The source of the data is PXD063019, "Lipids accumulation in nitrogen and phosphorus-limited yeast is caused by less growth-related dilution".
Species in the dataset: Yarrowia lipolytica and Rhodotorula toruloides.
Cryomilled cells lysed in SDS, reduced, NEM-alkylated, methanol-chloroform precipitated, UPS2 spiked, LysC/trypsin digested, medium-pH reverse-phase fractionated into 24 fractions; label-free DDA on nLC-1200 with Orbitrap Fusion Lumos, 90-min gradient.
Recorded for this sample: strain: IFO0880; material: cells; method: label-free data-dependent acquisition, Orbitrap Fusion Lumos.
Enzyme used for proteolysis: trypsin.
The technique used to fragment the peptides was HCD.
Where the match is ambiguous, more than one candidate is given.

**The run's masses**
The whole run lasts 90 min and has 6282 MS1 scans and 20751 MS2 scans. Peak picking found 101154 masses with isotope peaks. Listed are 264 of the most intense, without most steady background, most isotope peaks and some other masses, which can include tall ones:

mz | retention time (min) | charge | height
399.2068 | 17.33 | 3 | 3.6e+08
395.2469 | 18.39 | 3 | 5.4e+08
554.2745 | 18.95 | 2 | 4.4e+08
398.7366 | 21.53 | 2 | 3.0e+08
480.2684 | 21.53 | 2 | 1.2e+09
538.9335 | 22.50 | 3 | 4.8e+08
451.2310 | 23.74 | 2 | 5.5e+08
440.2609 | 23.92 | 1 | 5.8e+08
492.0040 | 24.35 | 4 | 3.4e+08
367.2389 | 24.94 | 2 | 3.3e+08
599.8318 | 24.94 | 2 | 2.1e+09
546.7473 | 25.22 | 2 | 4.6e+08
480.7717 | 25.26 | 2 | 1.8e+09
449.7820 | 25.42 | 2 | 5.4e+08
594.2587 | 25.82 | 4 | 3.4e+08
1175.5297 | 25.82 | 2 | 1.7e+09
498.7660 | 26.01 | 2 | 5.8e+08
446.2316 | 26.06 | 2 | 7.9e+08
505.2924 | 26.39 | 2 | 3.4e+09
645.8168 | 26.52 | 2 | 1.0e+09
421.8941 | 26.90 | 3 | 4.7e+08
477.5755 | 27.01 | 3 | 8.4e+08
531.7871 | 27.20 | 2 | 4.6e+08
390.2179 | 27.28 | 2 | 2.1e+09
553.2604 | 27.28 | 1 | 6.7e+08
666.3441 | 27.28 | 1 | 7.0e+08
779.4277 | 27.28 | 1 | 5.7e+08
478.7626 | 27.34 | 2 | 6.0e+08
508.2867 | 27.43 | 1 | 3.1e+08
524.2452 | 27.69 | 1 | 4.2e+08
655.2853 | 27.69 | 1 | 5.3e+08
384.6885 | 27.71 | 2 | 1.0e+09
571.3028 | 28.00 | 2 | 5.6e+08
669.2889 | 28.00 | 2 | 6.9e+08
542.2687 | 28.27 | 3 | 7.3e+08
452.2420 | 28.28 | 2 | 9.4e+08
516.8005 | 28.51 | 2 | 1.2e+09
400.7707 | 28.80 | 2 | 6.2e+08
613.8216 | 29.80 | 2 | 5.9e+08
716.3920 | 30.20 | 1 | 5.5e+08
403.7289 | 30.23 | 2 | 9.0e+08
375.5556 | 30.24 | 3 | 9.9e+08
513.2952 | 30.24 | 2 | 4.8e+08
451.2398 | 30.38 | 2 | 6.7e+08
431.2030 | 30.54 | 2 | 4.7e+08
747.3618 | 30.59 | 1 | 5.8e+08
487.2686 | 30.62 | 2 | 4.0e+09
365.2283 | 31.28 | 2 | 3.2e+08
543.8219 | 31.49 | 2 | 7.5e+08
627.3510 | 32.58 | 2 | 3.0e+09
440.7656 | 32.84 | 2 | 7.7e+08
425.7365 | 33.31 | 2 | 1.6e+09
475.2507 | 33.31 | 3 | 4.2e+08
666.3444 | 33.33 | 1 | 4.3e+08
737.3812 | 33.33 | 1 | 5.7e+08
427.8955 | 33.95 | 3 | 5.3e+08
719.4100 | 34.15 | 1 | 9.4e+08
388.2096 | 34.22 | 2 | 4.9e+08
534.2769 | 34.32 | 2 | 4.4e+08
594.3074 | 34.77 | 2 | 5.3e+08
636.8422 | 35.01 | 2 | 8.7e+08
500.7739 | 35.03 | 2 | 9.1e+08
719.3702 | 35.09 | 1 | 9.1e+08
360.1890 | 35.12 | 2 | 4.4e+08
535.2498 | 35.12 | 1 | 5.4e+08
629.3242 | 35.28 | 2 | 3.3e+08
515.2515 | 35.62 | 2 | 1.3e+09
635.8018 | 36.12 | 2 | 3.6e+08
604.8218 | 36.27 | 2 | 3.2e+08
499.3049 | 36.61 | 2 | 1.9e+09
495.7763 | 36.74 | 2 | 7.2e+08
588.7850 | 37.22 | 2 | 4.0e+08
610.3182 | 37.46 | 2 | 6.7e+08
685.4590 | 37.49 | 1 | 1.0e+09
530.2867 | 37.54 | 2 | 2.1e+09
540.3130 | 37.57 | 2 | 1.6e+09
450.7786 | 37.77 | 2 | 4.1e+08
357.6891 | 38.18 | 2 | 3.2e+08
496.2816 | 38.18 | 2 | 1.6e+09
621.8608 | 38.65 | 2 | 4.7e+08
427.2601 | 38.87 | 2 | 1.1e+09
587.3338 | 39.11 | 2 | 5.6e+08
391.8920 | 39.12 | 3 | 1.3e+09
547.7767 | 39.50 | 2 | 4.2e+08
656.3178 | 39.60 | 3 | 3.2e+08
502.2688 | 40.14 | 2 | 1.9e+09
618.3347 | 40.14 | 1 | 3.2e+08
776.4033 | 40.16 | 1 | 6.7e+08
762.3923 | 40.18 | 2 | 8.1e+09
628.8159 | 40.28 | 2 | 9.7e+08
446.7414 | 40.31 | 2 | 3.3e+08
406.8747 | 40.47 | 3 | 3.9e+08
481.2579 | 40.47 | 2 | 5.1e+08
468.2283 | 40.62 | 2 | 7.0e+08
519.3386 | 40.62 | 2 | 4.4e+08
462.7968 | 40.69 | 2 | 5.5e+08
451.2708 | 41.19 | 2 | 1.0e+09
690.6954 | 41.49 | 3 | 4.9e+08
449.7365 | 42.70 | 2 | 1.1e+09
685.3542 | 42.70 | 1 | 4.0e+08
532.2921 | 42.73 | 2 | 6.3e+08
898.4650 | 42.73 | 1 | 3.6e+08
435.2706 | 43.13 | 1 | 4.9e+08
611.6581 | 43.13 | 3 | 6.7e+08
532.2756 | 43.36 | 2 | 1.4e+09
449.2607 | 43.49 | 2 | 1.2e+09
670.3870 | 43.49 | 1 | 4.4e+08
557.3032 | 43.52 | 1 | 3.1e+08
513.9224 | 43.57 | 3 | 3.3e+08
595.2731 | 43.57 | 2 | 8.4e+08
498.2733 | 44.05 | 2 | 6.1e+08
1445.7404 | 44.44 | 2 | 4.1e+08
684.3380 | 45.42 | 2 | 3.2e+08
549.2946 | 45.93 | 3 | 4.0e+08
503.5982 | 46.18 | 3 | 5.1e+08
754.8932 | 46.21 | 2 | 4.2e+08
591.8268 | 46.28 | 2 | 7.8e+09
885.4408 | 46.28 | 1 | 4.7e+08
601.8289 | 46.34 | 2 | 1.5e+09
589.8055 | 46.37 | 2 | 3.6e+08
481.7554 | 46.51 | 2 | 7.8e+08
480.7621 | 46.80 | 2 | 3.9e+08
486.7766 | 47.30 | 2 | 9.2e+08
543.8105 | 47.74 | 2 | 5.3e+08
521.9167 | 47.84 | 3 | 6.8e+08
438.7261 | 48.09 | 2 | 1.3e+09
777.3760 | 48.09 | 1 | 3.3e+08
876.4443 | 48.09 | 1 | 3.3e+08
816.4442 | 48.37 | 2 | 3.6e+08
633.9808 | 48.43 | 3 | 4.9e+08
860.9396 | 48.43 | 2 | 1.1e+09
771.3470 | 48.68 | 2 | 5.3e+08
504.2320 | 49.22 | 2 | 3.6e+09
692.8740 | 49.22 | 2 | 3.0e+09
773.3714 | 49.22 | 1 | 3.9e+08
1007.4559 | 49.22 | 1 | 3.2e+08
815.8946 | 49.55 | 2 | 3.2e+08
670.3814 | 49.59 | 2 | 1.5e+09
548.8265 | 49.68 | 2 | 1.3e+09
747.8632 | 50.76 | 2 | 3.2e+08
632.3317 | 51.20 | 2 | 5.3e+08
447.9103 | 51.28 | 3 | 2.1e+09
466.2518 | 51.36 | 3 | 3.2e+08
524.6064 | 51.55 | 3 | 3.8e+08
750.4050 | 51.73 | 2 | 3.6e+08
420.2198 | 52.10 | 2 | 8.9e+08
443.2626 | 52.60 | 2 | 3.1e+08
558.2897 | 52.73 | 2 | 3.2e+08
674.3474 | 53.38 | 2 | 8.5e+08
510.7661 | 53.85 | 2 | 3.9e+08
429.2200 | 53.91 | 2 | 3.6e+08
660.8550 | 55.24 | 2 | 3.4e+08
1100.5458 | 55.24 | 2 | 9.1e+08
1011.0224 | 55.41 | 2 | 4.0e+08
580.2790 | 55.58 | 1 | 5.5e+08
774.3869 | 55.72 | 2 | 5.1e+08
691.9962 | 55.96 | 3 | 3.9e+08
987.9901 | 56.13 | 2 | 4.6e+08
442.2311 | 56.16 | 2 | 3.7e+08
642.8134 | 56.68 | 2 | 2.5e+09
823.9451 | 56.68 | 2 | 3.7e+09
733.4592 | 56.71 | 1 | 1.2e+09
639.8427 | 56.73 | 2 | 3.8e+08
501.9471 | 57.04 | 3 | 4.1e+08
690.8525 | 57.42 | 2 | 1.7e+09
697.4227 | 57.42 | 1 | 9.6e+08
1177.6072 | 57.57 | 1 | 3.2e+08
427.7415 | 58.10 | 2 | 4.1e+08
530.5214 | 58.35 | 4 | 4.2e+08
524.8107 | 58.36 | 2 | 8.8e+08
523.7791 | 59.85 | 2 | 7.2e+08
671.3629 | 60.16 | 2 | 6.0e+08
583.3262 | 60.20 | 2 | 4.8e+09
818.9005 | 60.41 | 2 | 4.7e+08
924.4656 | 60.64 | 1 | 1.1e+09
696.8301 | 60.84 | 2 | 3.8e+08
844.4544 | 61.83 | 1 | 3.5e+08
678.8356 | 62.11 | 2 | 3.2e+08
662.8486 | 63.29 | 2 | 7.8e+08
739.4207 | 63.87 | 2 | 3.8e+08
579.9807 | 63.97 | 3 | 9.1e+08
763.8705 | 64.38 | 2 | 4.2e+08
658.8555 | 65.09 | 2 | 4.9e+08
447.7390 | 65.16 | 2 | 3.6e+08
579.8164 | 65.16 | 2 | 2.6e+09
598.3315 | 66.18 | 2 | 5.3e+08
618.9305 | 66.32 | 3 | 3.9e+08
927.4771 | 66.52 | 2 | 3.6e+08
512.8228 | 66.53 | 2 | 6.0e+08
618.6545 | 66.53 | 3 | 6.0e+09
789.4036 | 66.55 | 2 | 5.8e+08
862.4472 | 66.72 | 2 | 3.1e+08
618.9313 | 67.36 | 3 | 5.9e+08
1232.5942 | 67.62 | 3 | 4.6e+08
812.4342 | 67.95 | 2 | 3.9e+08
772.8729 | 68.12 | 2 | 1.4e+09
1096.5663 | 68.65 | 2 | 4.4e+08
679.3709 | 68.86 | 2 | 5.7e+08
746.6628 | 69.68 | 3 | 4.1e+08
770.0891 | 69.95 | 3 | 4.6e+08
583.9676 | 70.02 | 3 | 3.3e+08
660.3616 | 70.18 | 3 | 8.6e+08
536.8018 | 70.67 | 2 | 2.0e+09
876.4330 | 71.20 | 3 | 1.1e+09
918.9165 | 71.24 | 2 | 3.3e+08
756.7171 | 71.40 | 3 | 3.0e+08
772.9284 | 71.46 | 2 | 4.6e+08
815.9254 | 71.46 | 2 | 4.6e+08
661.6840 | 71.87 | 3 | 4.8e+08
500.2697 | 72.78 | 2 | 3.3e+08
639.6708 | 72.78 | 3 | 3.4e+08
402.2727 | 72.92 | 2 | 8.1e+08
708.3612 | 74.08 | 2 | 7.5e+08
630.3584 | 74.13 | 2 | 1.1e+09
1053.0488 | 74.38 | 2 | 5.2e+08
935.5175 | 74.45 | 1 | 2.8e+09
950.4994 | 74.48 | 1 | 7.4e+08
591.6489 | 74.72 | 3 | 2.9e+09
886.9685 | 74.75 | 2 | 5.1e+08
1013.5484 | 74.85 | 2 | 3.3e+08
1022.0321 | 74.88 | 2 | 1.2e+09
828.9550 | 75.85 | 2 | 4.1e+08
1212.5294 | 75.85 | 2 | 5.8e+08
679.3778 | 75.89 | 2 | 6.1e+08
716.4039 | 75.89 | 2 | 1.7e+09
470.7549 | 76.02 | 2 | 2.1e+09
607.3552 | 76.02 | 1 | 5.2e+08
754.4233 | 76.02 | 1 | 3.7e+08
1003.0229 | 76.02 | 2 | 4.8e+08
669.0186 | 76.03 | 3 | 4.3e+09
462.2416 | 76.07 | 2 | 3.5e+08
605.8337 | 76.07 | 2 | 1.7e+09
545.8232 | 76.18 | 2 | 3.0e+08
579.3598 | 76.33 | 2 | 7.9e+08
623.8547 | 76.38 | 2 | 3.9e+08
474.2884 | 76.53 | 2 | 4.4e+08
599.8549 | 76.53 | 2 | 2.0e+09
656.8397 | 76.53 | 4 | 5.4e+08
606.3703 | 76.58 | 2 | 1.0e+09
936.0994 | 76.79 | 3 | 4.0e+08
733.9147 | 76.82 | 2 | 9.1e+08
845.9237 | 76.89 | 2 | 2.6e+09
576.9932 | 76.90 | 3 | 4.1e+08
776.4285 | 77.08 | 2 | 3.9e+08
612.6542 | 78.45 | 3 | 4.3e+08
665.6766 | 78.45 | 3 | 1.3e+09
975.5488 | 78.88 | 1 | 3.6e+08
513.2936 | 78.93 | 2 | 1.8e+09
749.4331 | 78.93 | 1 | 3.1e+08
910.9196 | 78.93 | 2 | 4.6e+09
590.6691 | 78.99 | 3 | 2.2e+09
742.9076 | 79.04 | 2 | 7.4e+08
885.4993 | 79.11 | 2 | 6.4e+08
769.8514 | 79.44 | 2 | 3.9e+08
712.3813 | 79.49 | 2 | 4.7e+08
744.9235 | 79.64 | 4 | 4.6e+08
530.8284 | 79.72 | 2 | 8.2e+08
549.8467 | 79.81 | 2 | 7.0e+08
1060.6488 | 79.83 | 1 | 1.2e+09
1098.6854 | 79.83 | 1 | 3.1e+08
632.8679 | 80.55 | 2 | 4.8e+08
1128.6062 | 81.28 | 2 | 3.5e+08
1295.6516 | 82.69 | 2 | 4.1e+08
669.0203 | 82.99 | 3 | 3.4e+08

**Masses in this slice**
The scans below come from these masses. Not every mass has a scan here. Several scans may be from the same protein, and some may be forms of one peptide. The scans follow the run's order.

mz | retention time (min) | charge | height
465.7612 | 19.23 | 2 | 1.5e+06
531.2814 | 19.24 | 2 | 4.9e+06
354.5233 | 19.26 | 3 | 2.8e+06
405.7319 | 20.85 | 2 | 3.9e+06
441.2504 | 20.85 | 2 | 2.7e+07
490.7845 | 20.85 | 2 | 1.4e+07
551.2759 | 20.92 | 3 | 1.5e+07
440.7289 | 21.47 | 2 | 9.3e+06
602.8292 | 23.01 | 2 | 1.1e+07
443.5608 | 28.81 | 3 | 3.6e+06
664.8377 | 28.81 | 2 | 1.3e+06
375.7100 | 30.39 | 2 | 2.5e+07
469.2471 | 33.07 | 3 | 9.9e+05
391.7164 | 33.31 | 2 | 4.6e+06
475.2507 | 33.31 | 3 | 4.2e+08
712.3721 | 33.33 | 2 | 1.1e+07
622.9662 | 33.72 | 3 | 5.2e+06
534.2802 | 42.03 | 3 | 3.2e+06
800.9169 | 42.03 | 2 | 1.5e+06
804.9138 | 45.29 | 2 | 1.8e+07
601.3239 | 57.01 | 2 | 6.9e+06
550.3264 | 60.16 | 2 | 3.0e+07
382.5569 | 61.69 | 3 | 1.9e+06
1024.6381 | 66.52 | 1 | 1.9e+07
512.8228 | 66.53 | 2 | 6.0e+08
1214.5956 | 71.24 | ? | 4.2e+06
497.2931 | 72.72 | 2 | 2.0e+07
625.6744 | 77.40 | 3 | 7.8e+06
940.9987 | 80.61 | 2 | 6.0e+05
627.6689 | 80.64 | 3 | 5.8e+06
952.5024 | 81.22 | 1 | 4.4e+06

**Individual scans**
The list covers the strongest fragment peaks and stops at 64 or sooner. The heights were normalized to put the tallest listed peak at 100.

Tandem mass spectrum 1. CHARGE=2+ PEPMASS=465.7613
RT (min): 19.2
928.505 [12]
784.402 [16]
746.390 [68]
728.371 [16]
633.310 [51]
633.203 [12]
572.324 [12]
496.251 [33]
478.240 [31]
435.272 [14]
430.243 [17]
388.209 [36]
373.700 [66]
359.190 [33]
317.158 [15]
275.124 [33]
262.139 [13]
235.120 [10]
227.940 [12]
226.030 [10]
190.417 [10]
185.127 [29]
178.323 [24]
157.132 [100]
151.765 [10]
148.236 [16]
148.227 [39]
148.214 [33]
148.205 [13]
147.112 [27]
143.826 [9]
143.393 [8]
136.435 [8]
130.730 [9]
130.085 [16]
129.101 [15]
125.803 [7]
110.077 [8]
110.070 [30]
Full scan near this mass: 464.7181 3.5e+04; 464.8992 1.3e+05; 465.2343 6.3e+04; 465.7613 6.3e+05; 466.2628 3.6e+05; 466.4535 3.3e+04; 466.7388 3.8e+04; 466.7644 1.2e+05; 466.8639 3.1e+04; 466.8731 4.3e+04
Ranking:
- AIIHHPDK, confident, 99%
Peak identities: H immonium (110.07), y1-H2O (129.10), y1-NH3 (130.09), y1 (147.11), a2 (157.13), b2 (185.13), internal-HP (235.12), y2 (262.14), internal-HH (275.12), y5 2+ (317.16), y3 (359.19), y6 2+ (373.70), internal-IHH (388.21), y7 2+ (430.24), b4 (435.27), y4-H2O (478.24), y4 (496.25), b5 (572.32), y5 (633.31), y6-H2O (728.37), y6 (746.39), b7 (784.40)

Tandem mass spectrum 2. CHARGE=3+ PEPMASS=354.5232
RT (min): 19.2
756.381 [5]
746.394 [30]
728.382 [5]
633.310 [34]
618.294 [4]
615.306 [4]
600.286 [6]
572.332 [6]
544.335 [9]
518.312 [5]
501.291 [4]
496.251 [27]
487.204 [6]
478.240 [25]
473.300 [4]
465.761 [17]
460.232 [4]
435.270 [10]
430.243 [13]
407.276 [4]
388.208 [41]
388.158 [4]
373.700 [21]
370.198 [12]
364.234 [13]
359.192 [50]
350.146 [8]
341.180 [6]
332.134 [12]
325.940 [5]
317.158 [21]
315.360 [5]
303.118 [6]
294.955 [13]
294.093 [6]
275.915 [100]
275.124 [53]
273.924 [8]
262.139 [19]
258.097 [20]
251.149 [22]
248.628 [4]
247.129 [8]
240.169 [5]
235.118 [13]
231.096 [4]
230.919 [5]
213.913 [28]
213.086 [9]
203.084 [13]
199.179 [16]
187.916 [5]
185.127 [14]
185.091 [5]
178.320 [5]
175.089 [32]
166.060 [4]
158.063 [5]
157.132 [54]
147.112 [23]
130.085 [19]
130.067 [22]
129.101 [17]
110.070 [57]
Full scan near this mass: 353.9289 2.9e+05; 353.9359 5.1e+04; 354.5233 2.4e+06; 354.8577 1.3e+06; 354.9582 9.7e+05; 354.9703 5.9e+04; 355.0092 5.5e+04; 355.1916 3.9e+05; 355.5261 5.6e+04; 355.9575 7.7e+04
Against scan 1, the neutral mass is about 131.04 Da heavier. Shared peaks include that scan's y2, y3, y4, y5, y5 2+, y6, y6 2+ and y7 2+.
Ranking:
- MAIIHHPDK, confident, 99%
Peak identities: H immonium (110.07), y1-H2O (129.10), y1-NH3 (130.09), y1 (147.11), internal-AI-CO (157.13), a2 (175.09), internal-PD-CO (185.09), internal-AI (185.13), b2 (203.08), internal-PD (213.09), internal-HP (235.12), internal-HH-CO (247.13), y4 2+ (248.63), internal-IH (251.15), y2 (262.14), internal-HH (275.12), y5 2+ (317.16), y3-H2O (341.18), internal-HPD (350.15), y3 (359.19), internal-IIH (364.23), y6 2+ (373.70), internal-IHH (388.21), y7 2+ (430.24), internal-AIIH (435.27), y8 2+ (465.76), y4-H2O (478.24), internal-HHPD (487.20), y4 (496.25), internal-IIHH (501.29), y5 (633.31), y6-H2O (728.38), y6 (746.39)

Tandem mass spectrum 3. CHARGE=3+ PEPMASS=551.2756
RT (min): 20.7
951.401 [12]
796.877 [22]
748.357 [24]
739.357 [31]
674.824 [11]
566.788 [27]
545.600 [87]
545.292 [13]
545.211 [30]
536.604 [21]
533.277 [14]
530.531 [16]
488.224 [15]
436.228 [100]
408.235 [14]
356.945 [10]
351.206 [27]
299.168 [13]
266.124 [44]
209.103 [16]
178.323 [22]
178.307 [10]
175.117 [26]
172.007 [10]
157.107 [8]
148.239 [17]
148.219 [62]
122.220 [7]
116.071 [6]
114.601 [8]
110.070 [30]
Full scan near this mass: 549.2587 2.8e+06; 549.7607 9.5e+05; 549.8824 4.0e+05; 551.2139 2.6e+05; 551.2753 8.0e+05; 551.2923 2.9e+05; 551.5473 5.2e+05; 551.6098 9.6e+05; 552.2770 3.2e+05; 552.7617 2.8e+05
Ranking:
- RFSEGTSADREIQR, probable, 90%
Peak identities: y1-H2O (157.11), y1 (175.12), y5 2+ (351.21), precursor-NH3 3+ (545.60), y10 2+ (566.79), y12 2+ (674.82), b13 2+ (739.36), y13 2+ (748.36)

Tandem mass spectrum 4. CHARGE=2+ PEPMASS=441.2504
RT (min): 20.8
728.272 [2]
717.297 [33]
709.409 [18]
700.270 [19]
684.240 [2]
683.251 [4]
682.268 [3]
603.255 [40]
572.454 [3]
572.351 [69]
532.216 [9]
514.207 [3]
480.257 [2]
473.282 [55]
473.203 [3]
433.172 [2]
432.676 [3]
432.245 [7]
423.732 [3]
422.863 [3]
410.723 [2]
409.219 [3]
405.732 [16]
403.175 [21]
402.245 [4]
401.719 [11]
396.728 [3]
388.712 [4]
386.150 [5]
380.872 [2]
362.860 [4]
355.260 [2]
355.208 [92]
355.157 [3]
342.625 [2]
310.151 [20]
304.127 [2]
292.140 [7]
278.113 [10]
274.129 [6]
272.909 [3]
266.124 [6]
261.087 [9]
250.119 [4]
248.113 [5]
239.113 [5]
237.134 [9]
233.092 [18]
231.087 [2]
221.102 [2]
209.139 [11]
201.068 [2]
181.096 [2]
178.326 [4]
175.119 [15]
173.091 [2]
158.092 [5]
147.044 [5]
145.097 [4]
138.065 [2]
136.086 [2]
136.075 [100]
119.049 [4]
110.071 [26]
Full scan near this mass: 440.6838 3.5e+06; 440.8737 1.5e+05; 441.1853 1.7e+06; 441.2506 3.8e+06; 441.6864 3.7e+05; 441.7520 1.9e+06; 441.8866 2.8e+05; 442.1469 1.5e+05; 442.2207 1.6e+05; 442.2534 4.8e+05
Ranking:
- ATHVANIR, confident, 99%
Peak identities: H immonium (110.07), a2 (145.10), y1-NH3 (158.09), b2 (173.09), y1 (175.12), internal-HV-CO (209.14), internal-TH-H2O (221.10), internal-HV (237.13), internal-TH (239.11), b3-H2O (292.14), b3 (310.15), y6 2+ (355.21), y7-H2O 2+ (396.73), y3 (402.25), y7 2+ (405.73), b4 (409.22), precursor-H2O 2+ (432.25), y4 (473.28), b5 (480.26), y5 (572.35), y6 (709.41)

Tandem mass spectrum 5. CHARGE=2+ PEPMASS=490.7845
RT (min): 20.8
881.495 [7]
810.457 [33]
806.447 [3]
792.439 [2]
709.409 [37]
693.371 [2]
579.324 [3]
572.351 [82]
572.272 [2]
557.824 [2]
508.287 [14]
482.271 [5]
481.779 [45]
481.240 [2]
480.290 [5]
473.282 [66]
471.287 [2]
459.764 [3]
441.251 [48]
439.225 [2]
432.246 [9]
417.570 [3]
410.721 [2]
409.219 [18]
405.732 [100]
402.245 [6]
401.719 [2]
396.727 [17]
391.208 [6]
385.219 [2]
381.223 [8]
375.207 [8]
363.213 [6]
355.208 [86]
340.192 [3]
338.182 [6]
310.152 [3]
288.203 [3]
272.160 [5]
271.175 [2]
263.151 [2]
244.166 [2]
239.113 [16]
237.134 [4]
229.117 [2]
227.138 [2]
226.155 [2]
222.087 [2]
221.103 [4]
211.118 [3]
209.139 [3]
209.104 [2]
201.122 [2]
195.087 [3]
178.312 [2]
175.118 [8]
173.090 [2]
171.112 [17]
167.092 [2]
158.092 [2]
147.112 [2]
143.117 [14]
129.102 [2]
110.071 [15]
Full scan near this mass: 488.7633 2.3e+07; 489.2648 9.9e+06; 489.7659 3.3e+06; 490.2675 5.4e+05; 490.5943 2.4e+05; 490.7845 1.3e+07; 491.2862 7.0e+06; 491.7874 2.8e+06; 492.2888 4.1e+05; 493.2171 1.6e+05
Against scan 4, the neutral mass is about 99.07 Da heavier. The two peak together, so the shorter may have broken off the longer in the ion source. Recurring here: scan 4's y1, y3, y4, y5, y6, y6 2+ and y7 2+. Shifted by that mass: scan 4's b2 to 272.16 (b3 here), b3 to 409.22 (b4 here), b4 to 508.29 (b5 here), b5 to 579.32 (b6 here).
Ranking:
- VATHVANIR, confident, 99%
Peak identities: H immonium (110.07), a2 (143.12), y1-NH3 (158.09), b2 (171.11), internal-AT (173.09), y1 (175.12), internal-HV-CO (209.14), internal-TH-CO (211.12), internal-TH-H2O (221.10), internal-HV (237.13), internal-TH (239.11), a3 (244.17), y2-NH3 (271.18), b3 (272.16), y2 (288.20), internal-ATH (310.15), b7-H2O 2+ (338.18), y6 2+ (355.21), a4 (381.22), y3-NH3 (385.22), b4-H2O (391.21), y7-H2O 2+ (396.73), y3 (402.25), y7 2+ (405.73), b4 (409.22), y8-H2O 2+ (432.25), y8 2+ (441.25), y4 (473.28), a5 (480.29), precursor-H2O 2+ (481.78), precursor-NH3 2+ (482.27), b5 (508.29), y5 (572.35), b6 (579.32), b7 (693.37), y6 (709.41), y7-H2O (792.44), b8 (806.45), y7 (810.46), y8 (881.50)

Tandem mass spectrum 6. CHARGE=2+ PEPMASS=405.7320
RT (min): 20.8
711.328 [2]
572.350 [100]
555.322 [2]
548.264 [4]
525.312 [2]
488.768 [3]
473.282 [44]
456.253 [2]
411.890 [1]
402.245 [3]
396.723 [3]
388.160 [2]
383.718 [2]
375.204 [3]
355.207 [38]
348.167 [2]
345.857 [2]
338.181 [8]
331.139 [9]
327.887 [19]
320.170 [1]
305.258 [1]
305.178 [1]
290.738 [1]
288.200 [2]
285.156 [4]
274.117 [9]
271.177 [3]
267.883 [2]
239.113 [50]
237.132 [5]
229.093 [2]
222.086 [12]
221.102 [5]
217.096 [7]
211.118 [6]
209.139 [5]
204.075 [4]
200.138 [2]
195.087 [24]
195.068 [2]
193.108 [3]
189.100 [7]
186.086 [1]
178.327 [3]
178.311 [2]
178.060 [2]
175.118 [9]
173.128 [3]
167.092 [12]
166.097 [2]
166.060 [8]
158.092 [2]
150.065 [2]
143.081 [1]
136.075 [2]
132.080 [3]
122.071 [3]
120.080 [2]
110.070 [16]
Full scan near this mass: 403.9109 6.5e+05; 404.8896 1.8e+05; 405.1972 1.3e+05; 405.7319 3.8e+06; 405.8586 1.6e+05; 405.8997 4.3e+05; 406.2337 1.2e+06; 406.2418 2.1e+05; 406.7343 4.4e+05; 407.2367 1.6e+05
Relative to scan 4, this peptide measures about 71.04 Da lighter. The two peak together, so the shorter may have broken off the longer in the ion source. Shared peaks include that scan's y1, y3, y4, y5 and y6 2+. Moved by the same mass: that scan's b3 to 239.11 (b2 here), b4 to 338.18 (b3 here).
Ranking:
- THVANIR, confident, 99%
Peak identities: H immonium (110.07), y1-NH3 (158.09), y1 (175.12), internal-AN (186.09), internal-HV-CO (209.14), a2 (211.12), b2-H2O (221.10), internal-HV (237.13), b2 (239.11), y2-NH3 (271.18), internal-VAN (285.16), y2 (288.20), b3-H2O (320.17), b3 (338.18), y6 2+ (355.21), precursor-H2O 2+ (396.72), y3 (402.25), y4-NH3 (456.25), y4 (473.28), y5-NH3 (555.32), y5 (572.35)

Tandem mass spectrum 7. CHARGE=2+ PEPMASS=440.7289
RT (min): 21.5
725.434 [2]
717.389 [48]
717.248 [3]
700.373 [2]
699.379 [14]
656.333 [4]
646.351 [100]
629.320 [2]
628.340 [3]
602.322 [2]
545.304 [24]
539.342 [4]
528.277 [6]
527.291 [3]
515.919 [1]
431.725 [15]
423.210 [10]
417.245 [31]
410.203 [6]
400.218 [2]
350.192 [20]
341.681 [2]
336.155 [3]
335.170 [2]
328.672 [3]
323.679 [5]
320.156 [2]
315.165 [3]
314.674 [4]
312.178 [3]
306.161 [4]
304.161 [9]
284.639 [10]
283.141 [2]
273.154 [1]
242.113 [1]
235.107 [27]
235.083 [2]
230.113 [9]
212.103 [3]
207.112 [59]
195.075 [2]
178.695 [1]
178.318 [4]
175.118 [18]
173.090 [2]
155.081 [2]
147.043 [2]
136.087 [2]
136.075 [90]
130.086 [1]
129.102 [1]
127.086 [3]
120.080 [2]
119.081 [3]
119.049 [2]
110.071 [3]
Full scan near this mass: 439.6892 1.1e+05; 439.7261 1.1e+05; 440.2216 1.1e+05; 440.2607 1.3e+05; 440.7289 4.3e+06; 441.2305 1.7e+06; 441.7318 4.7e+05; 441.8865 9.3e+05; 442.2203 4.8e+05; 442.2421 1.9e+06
Ranking:
- YATQIER, likely, 65%
- YATQLER, unlikely, 35%
These differ only by I and L, which have the same mass.
Peak identities (best match): Y immonium (136.08), internal-AT-H2O (155.08), internal-AT (173.09), y1 (175.12), a2 (207.11), internal-TQ-H2O (212.10), internal-TQ (230.11), b2 (235.11), y4 2+ (273.15), y2 (304.16), y5-H2O 2+ (314.67), y5-NH3 2+ (315.17), y5 2+ (323.68), b3 (336.16), y6-H2O 2+ (350.19), y3-NH3 (400.22), y3 (417.25), precursor-H2O 2+ (431.73), y4-H2O (527.29), y4-NH3 (528.28), y4 (545.30), y5-H2O (628.34), y5-NH3 (629.32), y5 (646.35), y6-H2O (699.38), y6 (717.39)

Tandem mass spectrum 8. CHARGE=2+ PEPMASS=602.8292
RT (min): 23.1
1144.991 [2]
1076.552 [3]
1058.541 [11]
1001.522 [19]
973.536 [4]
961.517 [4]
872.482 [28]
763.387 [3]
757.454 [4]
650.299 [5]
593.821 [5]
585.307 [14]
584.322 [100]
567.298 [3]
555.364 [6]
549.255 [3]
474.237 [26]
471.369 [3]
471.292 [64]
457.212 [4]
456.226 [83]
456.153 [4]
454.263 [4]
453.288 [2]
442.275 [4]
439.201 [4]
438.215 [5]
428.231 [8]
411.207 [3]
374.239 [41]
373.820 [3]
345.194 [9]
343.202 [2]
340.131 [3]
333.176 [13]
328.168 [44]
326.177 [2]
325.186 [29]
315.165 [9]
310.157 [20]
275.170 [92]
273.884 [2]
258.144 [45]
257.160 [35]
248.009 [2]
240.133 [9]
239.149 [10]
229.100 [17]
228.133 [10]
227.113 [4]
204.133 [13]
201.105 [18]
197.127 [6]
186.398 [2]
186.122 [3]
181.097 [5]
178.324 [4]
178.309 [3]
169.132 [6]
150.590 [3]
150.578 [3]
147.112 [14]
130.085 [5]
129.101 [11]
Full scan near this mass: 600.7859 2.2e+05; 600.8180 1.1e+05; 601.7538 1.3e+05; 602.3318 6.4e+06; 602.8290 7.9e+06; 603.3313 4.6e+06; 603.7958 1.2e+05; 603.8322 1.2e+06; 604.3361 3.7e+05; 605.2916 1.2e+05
Ranking:
- SRVVITTDEGK, confident, 99%
Peak identities: y1-H2O (129.10), y1-NH3 (130.09), y1 (147.11), y2-H2O (186.12), y2 (204.13), b2-NH3 (227.11), y3-H2O (315.17), b3-NH3 (326.18), y3 (333.18), b8-NH3 2+ (428.23), b4 (442.28), y5 (549.26), b5 (555.36), precursor-H2O 2+ (593.82), y6 (650.30), b7 (757.45), y7 (763.39), b8 (872.48), y9 (961.52), b9 (1001.52), b10 (1058.54)

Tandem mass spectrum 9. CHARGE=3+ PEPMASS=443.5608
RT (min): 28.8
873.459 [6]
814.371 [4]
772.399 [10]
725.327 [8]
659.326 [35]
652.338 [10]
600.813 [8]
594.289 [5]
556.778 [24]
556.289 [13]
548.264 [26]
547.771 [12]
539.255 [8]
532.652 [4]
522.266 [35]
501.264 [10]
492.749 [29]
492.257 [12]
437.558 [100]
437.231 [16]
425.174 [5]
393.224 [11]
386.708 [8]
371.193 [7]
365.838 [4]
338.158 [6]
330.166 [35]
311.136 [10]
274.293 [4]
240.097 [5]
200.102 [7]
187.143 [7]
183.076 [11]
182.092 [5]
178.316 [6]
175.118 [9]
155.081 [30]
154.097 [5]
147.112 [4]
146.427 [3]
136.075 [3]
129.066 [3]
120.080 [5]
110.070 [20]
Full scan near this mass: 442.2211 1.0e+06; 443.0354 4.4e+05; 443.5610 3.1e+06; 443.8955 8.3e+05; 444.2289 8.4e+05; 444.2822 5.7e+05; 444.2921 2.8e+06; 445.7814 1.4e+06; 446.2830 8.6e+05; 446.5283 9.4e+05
Ranking:
- QAQQTLHEAFR, confident, 99%
Peak identities: H immonium (110.07), F immonium (120.08), y1 (175.12), b2-H2O (182.09), b2-NH3 (183.08), b2 (200.10), b3-NH3 (311.14), y5 2+ (330.17), y6 2+ (386.71), y3 (393.22), y7 2+ (437.23), precursor-H2O 3+ (437.56), y8-H2O 2+ (492.26), y8-NH3 2+ (492.75), y8 2+ (501.26), y4 (522.27), b5-H2O (539.26), y9-H2O 2+ (556.29), y9-NH3 2+ (556.78), y10 2+ (600.81), b6-H2O (652.34), y5 (659.33), y6 (772.40), y7 (873.46)

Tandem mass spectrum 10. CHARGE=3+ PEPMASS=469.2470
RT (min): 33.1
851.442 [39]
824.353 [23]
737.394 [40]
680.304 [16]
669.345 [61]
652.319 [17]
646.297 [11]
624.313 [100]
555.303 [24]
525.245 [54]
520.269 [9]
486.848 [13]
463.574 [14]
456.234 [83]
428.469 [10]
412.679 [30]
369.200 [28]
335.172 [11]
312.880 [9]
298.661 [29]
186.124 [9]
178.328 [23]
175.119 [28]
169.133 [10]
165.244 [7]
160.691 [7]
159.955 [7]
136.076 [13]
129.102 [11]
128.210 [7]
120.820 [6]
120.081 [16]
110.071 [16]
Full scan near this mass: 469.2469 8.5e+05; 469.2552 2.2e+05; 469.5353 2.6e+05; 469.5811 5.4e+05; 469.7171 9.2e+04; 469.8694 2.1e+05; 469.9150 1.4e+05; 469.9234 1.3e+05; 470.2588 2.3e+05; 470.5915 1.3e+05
Ranking:
- GRVD[Dehydrated]DVINVSGHR, possible, 45%
- GRVDD[Dehydrated]VINVSGHR, possible, 45%
- something unlisted, unlikely, 10%
The peaks do not settle the modification site.
Peak identities (best match): H immonium (110.07), y1 (175.12), y6 2+ (335.17), y3 (369.20), y4 (456.23), precursor-NH3 3+ (463.57), b5 (525.25), y5 (555.30), b6 (624.31), y6-NH3 (652.32), y6 (669.35), b7 (737.39), b8 (851.44)

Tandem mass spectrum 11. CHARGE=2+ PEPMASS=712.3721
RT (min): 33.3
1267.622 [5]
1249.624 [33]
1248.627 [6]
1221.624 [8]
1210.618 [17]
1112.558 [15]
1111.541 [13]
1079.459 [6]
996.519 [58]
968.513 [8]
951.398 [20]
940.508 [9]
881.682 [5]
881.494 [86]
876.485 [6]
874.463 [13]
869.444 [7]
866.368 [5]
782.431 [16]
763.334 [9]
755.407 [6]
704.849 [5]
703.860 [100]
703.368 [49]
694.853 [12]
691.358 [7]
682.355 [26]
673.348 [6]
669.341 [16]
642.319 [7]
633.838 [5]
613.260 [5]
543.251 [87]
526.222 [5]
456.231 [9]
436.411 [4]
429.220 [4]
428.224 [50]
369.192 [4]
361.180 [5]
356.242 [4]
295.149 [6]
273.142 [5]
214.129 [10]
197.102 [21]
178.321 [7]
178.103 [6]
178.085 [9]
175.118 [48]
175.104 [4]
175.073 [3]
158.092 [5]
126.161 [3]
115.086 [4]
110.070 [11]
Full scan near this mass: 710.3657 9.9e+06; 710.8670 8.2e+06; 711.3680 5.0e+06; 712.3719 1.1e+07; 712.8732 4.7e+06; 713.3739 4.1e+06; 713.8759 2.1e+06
Ranking:
- GRVDDVINVSGHR, confident, 99%
Peak identities: H immonium (110.07), y1-NH3 (158.09), y1 (175.12), b2-NH3 (197.10), b2 (214.13), y2-NH3 (295.15), b4 (428.22), y4 (456.23), b5-NH3 (526.22), b5 (543.25), b6 (642.32), y6 (669.34), precursor-H2O 2+ (703.37), precursor-NH3 2+ (703.86), b7 (755.41), y7 (782.43), b8 (869.44), y8 (881.49), b9 (968.51), y9 (996.52), y10 (1111.54), b11 (1112.56), y11 (1210.62), a12 (1221.62), b12 (1249.62)

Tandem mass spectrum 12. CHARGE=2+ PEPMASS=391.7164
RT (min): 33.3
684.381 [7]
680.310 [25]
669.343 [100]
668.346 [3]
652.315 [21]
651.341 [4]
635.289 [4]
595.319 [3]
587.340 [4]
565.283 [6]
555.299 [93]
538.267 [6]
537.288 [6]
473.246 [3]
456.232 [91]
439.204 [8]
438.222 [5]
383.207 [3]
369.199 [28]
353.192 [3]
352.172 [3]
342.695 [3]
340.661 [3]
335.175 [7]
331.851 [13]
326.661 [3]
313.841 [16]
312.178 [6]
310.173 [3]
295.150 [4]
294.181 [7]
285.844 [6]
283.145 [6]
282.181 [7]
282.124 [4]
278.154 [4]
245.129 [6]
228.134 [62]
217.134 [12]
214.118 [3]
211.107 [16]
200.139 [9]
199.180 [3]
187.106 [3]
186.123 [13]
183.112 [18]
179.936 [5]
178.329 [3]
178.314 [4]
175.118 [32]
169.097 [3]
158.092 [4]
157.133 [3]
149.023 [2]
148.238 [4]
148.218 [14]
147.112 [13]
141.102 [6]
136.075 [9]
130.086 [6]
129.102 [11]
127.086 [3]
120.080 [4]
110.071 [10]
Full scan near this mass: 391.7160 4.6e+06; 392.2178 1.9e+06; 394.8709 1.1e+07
Against scan 11, this peptide measures about 641.31 Da lighter. The two peak together, so the shorter may have broken off the longer in the ion source. The peaks in common include that scan's y1, y4 and y6. Moved by the same mass: scan 11's b8 to 228.13 (b2 here).
Ranking:
- INVSGHR, confident, 99%
Peak identities: H immonium (110.07), y1-NH3 (158.09), internal-VS-H2O (169.10), y1 (175.12), internal-NV-CO (186.12), internal-VS (187.11), a2 (200.14), b2-NH3 (211.11), internal-NV (214.12), b2 (228.13), y5 2+ (278.15), y2-NH3 (295.15), b3-NH3 (310.17), y2 (312.18), y6-NH3 2+ (326.66), y6 2+ (335.18), y3-NH3 (352.17), y3 (369.20), precursor-NH3 2+ (383.21), y4-H2O (438.22), y4-NH3 (439.20), y4 (456.23), y5-H2O (537.29), y5 (555.30), y6-NH3 (652.32), y6 (669.34)

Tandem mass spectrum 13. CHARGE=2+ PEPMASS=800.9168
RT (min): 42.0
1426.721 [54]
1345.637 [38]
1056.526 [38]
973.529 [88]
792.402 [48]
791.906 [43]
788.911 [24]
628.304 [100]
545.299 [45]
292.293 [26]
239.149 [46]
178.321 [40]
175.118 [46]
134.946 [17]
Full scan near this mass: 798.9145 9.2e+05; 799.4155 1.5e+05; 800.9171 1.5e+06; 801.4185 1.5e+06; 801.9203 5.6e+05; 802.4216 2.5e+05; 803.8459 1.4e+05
Ranking:
- VREQDTVVEQLER, probable, 90%
Peak identities: y1 (175.12), b2-NH3 (239.15), y4 (545.30), b5 (628.30), precursor-H2O 2+ (791.91), precursor-NH3 2+ (792.40), y8 (973.53), b9 (1056.53), y11 (1345.64), b12 (1426.72)

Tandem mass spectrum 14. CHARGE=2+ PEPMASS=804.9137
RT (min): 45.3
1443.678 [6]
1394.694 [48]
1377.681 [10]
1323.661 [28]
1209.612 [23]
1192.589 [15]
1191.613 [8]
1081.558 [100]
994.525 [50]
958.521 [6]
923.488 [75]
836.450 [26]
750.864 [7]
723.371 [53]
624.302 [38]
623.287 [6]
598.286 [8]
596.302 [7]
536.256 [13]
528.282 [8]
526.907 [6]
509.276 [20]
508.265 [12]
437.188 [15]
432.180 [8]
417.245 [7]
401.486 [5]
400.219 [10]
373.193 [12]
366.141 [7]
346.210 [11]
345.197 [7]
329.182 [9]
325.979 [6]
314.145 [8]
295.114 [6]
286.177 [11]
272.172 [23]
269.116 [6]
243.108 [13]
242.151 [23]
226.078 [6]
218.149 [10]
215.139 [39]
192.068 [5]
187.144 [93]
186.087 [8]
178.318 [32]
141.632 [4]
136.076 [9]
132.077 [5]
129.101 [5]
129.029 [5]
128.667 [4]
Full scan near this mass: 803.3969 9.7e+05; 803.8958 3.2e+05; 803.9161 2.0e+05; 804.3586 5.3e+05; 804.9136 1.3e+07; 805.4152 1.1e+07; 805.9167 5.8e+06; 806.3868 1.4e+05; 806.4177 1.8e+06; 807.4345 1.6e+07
Ranking:
- TIANQSASIVDYQAK, confident, 99%
Peak identities: y1-H2O (129.10), Y immonium (136.08), internal-AN (186.09), a2 (187.14), b2 (215.14), y2 (218.15), internal-NQ (243.11), b3 (286.18), internal-ANQ (314.15), y3-NH3 (329.18), y3 (346.21), b4 (400.22), y4 (509.28), b5 (528.28), y11-H2O 2+ (596.30), b6-NH3 (598.29), y5 (624.30), y6 (723.37), y7 (836.45), y8 (923.49), y9 (994.53), y10 (1081.56), y11-H2O (1191.61), y11-NH3 (1192.59), y11 (1209.61), y12 (1323.66), y13-NH3 (1377.68), y13 (1394.69)

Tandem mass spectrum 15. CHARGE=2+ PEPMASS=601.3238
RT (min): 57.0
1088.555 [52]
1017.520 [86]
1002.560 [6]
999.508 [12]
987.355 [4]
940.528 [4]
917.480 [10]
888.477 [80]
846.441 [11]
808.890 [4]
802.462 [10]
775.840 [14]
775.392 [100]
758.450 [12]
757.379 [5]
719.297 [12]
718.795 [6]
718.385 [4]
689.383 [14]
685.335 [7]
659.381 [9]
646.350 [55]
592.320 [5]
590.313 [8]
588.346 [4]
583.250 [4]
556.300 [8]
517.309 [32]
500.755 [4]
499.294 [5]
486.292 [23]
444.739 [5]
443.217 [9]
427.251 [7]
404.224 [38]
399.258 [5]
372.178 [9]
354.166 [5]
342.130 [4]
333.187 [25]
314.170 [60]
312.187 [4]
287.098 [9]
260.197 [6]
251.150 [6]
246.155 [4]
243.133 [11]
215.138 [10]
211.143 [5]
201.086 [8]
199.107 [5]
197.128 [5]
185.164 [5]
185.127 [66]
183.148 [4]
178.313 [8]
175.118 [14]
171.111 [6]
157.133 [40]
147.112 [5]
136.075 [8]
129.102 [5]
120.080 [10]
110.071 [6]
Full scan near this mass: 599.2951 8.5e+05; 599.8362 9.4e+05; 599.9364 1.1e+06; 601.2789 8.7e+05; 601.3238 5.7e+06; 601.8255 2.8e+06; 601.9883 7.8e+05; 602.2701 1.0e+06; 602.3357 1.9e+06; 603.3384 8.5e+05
Ranking:
- IAELEELASAR, confident, 99%
Peak identities: a2 (157.13), y1 (175.12), b2 (185.13), internal-AE (201.09), internal-EL-CO (215.14), internal-EL (243.13), y2 (246.16), b3 (314.17), y3 (333.19), internal-ELE-H2O (354.17), internal-ELE (372.18), a4 (399.26), y4 (404.22), b4 (427.25), y8 2+ (444.74), y5-H2O (499.29), y9-NH3 2+ (500.76), y5 (517.31), b5 (556.30), precursor-H2O 2+ (592.32), y6 (646.35), b6 (685.34), y7-H2O (757.38), y7 (775.39), y8 (888.48), y9-H2O (999.51), y9 (1017.52), y10 (1088.56)

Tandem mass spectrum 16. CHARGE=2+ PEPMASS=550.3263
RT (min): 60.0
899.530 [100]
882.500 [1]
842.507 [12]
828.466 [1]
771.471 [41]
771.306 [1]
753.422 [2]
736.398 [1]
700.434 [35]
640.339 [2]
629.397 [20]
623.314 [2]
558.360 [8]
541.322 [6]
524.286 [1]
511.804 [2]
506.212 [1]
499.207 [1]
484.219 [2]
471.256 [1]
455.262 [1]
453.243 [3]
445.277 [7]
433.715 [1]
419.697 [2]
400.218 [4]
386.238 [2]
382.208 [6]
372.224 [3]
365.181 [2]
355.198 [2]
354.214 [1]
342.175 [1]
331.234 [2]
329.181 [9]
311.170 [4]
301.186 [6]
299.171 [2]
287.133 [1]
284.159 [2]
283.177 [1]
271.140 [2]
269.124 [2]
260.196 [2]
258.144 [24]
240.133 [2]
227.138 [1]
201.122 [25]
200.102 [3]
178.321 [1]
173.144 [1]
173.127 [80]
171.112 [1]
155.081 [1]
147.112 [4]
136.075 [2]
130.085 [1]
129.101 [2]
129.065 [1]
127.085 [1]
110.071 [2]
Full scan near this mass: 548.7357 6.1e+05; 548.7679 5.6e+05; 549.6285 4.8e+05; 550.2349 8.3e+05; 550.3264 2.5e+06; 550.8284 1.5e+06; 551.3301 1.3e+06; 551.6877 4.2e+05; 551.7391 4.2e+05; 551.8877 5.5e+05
Ranking:
- GSLAAAALQVAK, likely, 70%
- something unlisted, unlikely, 30%
Peak identities: y1-H2O (129.10), y1-NH3 (130.09), y1 (147.11), internal-VA (171.11), y2-NH3 (201.12), b3-H2O (240.13), b3 (258.14), internal-QVA (299.17), a4 (301.19), b4-H2O (311.17), b4 (329.18), a5 (372.22), b5-H2O (382.21), y8 2+ (386.24), b5 (400.22), y4 (445.28), b6-H2O (453.24), b6 (471.26), b7-H2O (524.29), precursor-H2O 2+ (541.32), y5 (558.36), y6 (629.40), y7 (700.43), y8 (771.47), y9 (842.51), b10 (882.50)

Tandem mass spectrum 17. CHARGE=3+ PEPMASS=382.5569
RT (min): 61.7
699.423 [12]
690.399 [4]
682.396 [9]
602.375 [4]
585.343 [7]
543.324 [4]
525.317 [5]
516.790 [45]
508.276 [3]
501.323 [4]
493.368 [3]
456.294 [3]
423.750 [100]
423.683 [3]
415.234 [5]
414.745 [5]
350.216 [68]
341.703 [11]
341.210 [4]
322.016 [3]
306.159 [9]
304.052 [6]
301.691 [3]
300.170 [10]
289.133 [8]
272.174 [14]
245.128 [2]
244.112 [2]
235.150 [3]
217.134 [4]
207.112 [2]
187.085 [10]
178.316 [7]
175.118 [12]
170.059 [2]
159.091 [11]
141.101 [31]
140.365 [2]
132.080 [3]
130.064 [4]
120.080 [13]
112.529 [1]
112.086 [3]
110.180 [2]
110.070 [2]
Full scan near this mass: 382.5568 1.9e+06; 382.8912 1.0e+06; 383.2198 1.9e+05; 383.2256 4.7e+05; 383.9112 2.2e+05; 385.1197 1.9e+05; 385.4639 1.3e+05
Ranking:
- LWFPTGLRR, confident, 99%
Peak identities: R-NH3 immonium (112.09), F immonium (120.08), W immonium (159.09), y1 (175.12), internal-FP-CO (217.13), internal-FP (245.13), a2 (272.17), b2 (300.17), y5 2+ (301.69), y6-H2O 2+ (341.21), y6-NH3 2+ (341.70), y6 2+ (350.22), y7-H2O 2+ (414.75), y7-NH3 2+ (415.23), y7 2+ (423.75), y4 (501.32), y8-NH3 2+ (508.28), y8 2+ (516.79), internal-PTGLR (525.32), y5-NH3 (585.34), y5 (602.38), y6-NH3 (682.40), y6 (699.42)

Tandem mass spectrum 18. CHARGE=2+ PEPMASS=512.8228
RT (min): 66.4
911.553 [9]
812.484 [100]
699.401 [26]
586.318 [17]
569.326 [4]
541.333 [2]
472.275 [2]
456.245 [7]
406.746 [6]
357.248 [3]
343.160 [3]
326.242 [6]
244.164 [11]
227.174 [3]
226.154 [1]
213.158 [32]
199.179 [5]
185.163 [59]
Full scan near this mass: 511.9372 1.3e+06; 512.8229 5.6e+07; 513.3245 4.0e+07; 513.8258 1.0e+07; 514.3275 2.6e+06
Ranking:
- LVLINDLPK, confident, 99%
Peak identities: a2 (185.16), internal-LI-CO (199.18), b2 (213.16), y2-H2O (226.15), internal-LI (227.17), y2 (244.16), b3 (326.24), internal-IND (343.16), y3 (357.25), y7 2+ (406.75), internal-LIND (456.25), y4 (472.28), y5 (586.32), y6 (699.40), y7 (812.48), y8 (911.55)

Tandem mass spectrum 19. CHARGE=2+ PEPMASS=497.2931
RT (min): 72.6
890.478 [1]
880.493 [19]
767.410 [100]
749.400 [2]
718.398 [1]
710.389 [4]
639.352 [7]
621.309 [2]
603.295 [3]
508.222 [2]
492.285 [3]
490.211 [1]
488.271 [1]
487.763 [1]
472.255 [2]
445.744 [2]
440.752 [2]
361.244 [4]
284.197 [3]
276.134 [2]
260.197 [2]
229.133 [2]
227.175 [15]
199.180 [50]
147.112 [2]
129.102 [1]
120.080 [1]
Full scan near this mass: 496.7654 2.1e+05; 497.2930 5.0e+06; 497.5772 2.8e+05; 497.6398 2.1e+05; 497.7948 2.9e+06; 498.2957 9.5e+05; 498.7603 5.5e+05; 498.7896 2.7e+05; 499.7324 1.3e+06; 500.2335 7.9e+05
Ranking:
- LLGAFMTLK, confident, 99%
Peak identities: F immonium (120.08), y1-H2O (129.10), y1 (147.11), a2 (199.18), b2 (227.18), y2 (260.20), internal-GAF (276.13), b3 (284.20), y3 (361.24), y8 2+ (440.75), y4 (492.29), y5 (639.35), y6 (710.39), y7-H2O (749.40), y7 (767.41), y8 (880.49)

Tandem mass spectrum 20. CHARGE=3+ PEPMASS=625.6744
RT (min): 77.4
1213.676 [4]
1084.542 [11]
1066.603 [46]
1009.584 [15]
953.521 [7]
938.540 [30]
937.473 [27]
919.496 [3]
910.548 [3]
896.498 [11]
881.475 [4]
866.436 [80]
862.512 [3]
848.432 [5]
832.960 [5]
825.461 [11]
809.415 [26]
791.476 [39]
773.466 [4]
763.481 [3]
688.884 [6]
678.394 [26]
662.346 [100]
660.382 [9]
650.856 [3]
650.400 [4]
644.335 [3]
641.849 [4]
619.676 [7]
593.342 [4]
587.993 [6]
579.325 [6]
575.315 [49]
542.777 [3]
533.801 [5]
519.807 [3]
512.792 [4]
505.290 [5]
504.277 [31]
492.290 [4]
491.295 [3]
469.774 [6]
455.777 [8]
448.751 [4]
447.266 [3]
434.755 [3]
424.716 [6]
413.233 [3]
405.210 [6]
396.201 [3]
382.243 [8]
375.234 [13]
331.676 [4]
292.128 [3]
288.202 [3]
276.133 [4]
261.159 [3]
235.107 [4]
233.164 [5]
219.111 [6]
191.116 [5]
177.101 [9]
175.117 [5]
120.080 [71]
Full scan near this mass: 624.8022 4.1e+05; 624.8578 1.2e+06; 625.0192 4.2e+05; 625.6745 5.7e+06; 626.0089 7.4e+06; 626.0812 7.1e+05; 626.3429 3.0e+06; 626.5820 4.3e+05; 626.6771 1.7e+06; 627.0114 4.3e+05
Ranking:
- LGAIHSVIFAGFSAESLR, confident, 99%
Peak identities: F immonium (120.08), y1 (175.12), internal-FA-CO (191.12), internal-FA (219.11), internal-IF-CO (233.16), internal-FS (235.11), internal-IF (261.16), internal-FAG (276.13), y2 (288.20), internal-GFS (292.13), y6 2+ (331.68), y3 (375.23), y7-H2O 2+ (396.20), y7 2+ (405.21), y8-H2O 2+ (424.72), b9 2+ (469.77), b5 (492.29), y4 (504.28), b10 2+ (505.29), b11 2+ (533.80), y10 2+ (542.78), y5 (575.32), b6 (579.33), precursor-H2O 3+ (619.68), b13-H2O 2+ (641.85), y6-H2O (644.34), a7 (650.40), b13 2+ (650.86), b7-H2O (660.38), y6 (662.35), b7 (678.39), a8 (763.48), b8-H2O (773.47), b8 (791.48), y7 (809.42), y8-H2O (848.43), y8 (866.44), y17 2+ (881.48), a9 (910.55), y9 (937.47), b9 (938.54), b10 (1009.58), b11 (1066.60), y10 (1084.54), b12 (1213.68)

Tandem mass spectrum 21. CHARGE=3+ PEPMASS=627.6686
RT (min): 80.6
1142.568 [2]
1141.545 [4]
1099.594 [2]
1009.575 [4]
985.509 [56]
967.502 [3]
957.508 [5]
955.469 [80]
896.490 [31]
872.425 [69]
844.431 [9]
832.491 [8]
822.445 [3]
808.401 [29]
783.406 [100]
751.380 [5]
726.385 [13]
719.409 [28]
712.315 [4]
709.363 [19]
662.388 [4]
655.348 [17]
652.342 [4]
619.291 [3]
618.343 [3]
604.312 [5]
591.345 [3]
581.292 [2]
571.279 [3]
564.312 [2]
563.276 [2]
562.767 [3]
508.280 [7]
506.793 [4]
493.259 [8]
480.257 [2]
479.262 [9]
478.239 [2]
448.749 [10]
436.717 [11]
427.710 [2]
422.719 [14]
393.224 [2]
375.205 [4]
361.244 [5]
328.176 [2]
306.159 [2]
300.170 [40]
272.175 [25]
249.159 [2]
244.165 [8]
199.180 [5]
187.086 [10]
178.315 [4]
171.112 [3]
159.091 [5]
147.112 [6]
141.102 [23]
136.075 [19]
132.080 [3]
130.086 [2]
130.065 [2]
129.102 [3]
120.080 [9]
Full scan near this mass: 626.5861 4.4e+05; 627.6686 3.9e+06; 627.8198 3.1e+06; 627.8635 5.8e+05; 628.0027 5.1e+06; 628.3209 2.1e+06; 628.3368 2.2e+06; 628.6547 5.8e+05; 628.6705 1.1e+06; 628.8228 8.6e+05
Ranking:
- GVVHSTAGYLLGAFM[Oxidation]TLK, confident, 99%
Peak identities: F immonium (120.08), a2 (129.10), y1-NH3 (130.09), Y immonium (136.08), y1 (147.11), internal-LG (171.11), y5 2+ (328.18), y3 (361.24), b4 (393.22), b9-H2O 2+ (427.71), b9 2+ (436.72), y8 2+ (448.75), b5 (480.26), b10 2+ (493.26), y4 (508.28), b7 (652.34), y5 (655.35), y6-CH4SO (662.39), b8 (709.36), y7-CH4SO (719.41), y6 (726.39), y7 (783.41), y8-CH4SO (832.49), a9 (844.43), b9 (872.43), y8 (896.49), b10-H2O (967.50), b10 (985.51), y9 (1009.58)

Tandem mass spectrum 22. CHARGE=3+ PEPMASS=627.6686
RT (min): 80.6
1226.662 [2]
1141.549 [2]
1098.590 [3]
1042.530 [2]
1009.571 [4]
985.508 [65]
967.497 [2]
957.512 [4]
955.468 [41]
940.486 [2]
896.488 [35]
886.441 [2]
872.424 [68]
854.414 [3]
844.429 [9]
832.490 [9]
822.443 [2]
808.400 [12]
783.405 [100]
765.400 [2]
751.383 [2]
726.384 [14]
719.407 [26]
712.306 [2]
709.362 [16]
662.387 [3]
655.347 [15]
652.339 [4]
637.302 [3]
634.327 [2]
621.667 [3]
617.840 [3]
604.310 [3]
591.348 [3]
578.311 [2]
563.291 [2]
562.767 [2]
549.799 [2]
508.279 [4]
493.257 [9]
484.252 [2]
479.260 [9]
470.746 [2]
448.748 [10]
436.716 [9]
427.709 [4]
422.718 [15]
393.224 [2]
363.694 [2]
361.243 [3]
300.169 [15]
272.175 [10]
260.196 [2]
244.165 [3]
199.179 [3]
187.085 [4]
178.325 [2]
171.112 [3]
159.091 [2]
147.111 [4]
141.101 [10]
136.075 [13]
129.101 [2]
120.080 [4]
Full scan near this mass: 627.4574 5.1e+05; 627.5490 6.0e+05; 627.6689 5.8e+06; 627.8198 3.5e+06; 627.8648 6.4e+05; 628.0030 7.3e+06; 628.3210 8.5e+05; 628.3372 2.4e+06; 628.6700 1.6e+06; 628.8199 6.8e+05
Same precursor as scan 21 and at about the same time. Shared peaks include that scan's y3, y4, y5, y6, y7, y8, y8 2+ and y9.
Ranking:
- GVVHSTAGYLLGAFM[Oxidation]TLK, confident, 99%
Peak identities: F immonium (120.08), a2 (129.10), Y immonium (136.08), y1 (147.11), internal-LG (171.11), y2 (260.20), y3 (361.24), y6 2+ (363.69), b4 (393.22), b9-H2O 2+ (427.71), b9 2+ (436.72), y8 2+ (448.75), b10-H2O 2+ (484.25), b10 2+ (493.26), y4 (508.28), b11 2+ (549.80), b6-H2O (563.29), b12 2+ (578.31), y5-CH4SO (591.35), precursor-H2O 3+ (621.67), b7-H2O (634.33), b7 (652.34), y5 (655.35), y6-CH4SO (662.39), b8 (709.36), y7-CH4SO (719.41), y6 (726.38), y7-H2O (765.40), y7 (783.41), y8-CH4SO (832.49), a9 (844.43), b9-H2O (854.41), b9 (872.42), y8 (896.49), a10 (957.51), b10-H2O (967.50), b10 (985.51), y9 (1009.57), b11 (1098.59)

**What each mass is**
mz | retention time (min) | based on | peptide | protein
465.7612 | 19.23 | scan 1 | AIIHHPDK | BY PROTMAP: gi|472580993|gb|EMS18754.1| DnaJ family protein [Rhodosporidium toruloides NP11] gi|647402719|emb|CDR48934.1| RHTO0S21e01970g1_1 [Rhodosporidium toruloides] (A0A0K3CNS8)
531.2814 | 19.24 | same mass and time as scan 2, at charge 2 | MAIIHHPDK | BY PROTMAP: gi|472580993|gb|EMS18754.1| DnaJ family protein [Rhodosporidium toruloides NP11] gi|647402719|emb|CDR48934.1| RHTO0S21e01970g1_1 [Rhodosporidium toruloides] (A0A0K3CNS8)
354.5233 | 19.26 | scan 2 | MAIIHHPDK | BY PROTMAP: gi|472580993|gb|EMS18754.1| DnaJ family protein [Rhodosporidium toruloides NP11] gi|647402719|emb|CDR48934.1| RHTO0S21e01970g1_1 [Rhodosporidium toruloides] (A0A0K3CNS8)
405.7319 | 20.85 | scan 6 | THVANIR | BY PROTMAP: gi|472580993|gb|EMS18754.1| DnaJ family protein [Rhodosporidium toruloides NP11] gi|647402719|emb|CDR48934.1| RHTO0S21e01970g1_1 [Rhodosporidium toruloides] (A0A0K3CNS8)
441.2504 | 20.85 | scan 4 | ATHVANIR | BY PROTMAP: gi|472580993|gb|EMS18754.1| DnaJ family protein [Rhodosporidium toruloides NP11] gi|647402719|emb|CDR48934.1| RHTO0S21e01970g1_1 [Rhodosporidium toruloides] (A0A0K3CNS8)
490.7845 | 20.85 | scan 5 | VATHVANIR | BY PROTMAP: gi|472580993|gb|EMS18754.1| DnaJ family protein [Rhodosporidium toruloides NP11] gi|647402719|emb|CDR48934.1| RHTO0S21e01970g1_1 [Rhodosporidium toruloides] (A0A0K3CNS8)
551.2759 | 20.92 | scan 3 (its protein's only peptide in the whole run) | RFSEGTSADREIQR | ATP-dependent 26S proteasome regulatory subunit (A0A0K3CHI5) (rests on one peptide)
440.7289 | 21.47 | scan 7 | YATQIER (I or L uncertain) | Cell wall surface anchor family protein (A0A0K3CQ97)
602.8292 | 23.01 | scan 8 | SRVVITTDEGK | Acetyl-coenzyme A synthetase (A0A2T0A8A9)
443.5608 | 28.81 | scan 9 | QAQQTLHEAFR | BY PROTMAP: gi|472580993|gb|EMS18754.1| DnaJ family protein [Rhodosporidium toruloides NP11] gi|647402719|emb|CDR48934.1| RHTO0S21e01970g1_1 [Rhodosporidium toruloides] (A0A0K3CNS8)
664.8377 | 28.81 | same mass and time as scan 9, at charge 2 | QAQQTLHEAFR | BY PROTMAP: gi|472580993|gb|EMS18754.1| DnaJ family protein [Rhodosporidium toruloides NP11] gi|647402719|emb|CDR48934.1| RHTO0S21e01970g1_1 [Rhodosporidium toruloides] (A0A0K3CNS8)
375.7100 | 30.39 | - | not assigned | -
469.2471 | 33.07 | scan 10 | GRVD[Dehydrated]DVINVSGHR (site uncertain) | Acetyl-coenzyme A synthetase (A0A2T0A8A9)
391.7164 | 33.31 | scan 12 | INVSGHR | Acetyl-coenzyme A synthetase (A0A2T0A8A9)
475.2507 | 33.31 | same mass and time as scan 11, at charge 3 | GRVDDVINVSGHR | Acetyl-coenzyme A synthetase (A0A2T0A8A9)
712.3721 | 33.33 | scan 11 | GRVDDVINVSGHR | Acetyl-coenzyme A synthetase (A0A2T0A8A9)
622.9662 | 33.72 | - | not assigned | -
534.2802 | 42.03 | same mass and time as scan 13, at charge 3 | VREQDTVVEQLER | Cell wall surface anchor family protein (A0A0K3CQ97)
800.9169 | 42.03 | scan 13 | VREQDTVVEQLER | Cell wall surface anchor family protein (A0A0K3CQ97)
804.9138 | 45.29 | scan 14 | TIANQSASIVDYQAK | Cell wall surface anchor family protein (A0A0K3CQ97)
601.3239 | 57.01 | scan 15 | IAELEELASAR | Cell wall surface anchor family protein (A0A0K3CQ97)
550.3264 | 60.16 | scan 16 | GSLAAAALQVAK (uncertain) | -
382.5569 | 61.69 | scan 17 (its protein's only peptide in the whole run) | LWFPTGLRR | FGENESH: predicted gene_10.334 protein (A0A0K3CR03) (rests on one peptide)
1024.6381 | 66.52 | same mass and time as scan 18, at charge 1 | LVLINDLPK | Acetyl-coenzyme A synthetase (A0A2T0A8A9)
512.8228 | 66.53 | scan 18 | LVLINDLPK | Acetyl-coenzyme A synthetase (A0A2T0A8A9)
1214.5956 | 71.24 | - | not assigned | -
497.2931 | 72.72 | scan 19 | LLGAFMTLK | Acetyl-coenzyme A synthetase (A0A2T0A8A9)
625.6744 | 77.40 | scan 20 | LGAIHSVIFAGFSAESLR | Acetyl-coenzyme A synthetase (A0A2T0A8A9)
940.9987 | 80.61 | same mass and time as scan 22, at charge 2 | GVVHSTAGYLLGAFM[Oxidation]TLK | Acetyl-coenzyme A synthetase (A0A2T0A8A9)
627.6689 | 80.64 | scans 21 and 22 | GVVHSTAGYLLGAFM[Oxidation]TLK | Acetyl-coenzyme A synthetase (A0A2T0A8A9)
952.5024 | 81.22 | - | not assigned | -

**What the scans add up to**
- Scans 1, 2, 4, 5, 6 and 9: 6 peptides of BY PROTMAP: gi|472580993|gb|EMS18754.1| DnaJ family protein [Rhodosporidium toruloides NP11] gi|647402719|emb|CDR48934.1| RHTO0S21e01970g1_1 [Rhodosporidium toruloides] (FGENESH: predicted gene_9.33, A0A0K3CNS8). These scans cover residues 201-211, 229-237 and 499-507 of its 611 residues.
- Scans 7, 13, 14 and 15: 4 peptides of Cell wall surface anchor family protein (FGENESH: predicted gene_14.66, A0A0K3CQ97). These scans cover residues 904-916, 1235-1245, 1277-1291 and 1830-1836 of its 1981 residues.
- Scans 8, 10, 11, 12, 18, 19, 20, 21 and 22: 7 peptides of Acetyl-coenzyme A synthetase (AAT19DRAFT_14597, A0A2T0A8A9). These scans cover residues 163-180, 188-198, 279-296, 522-534 and 608-616 of its 660 residues.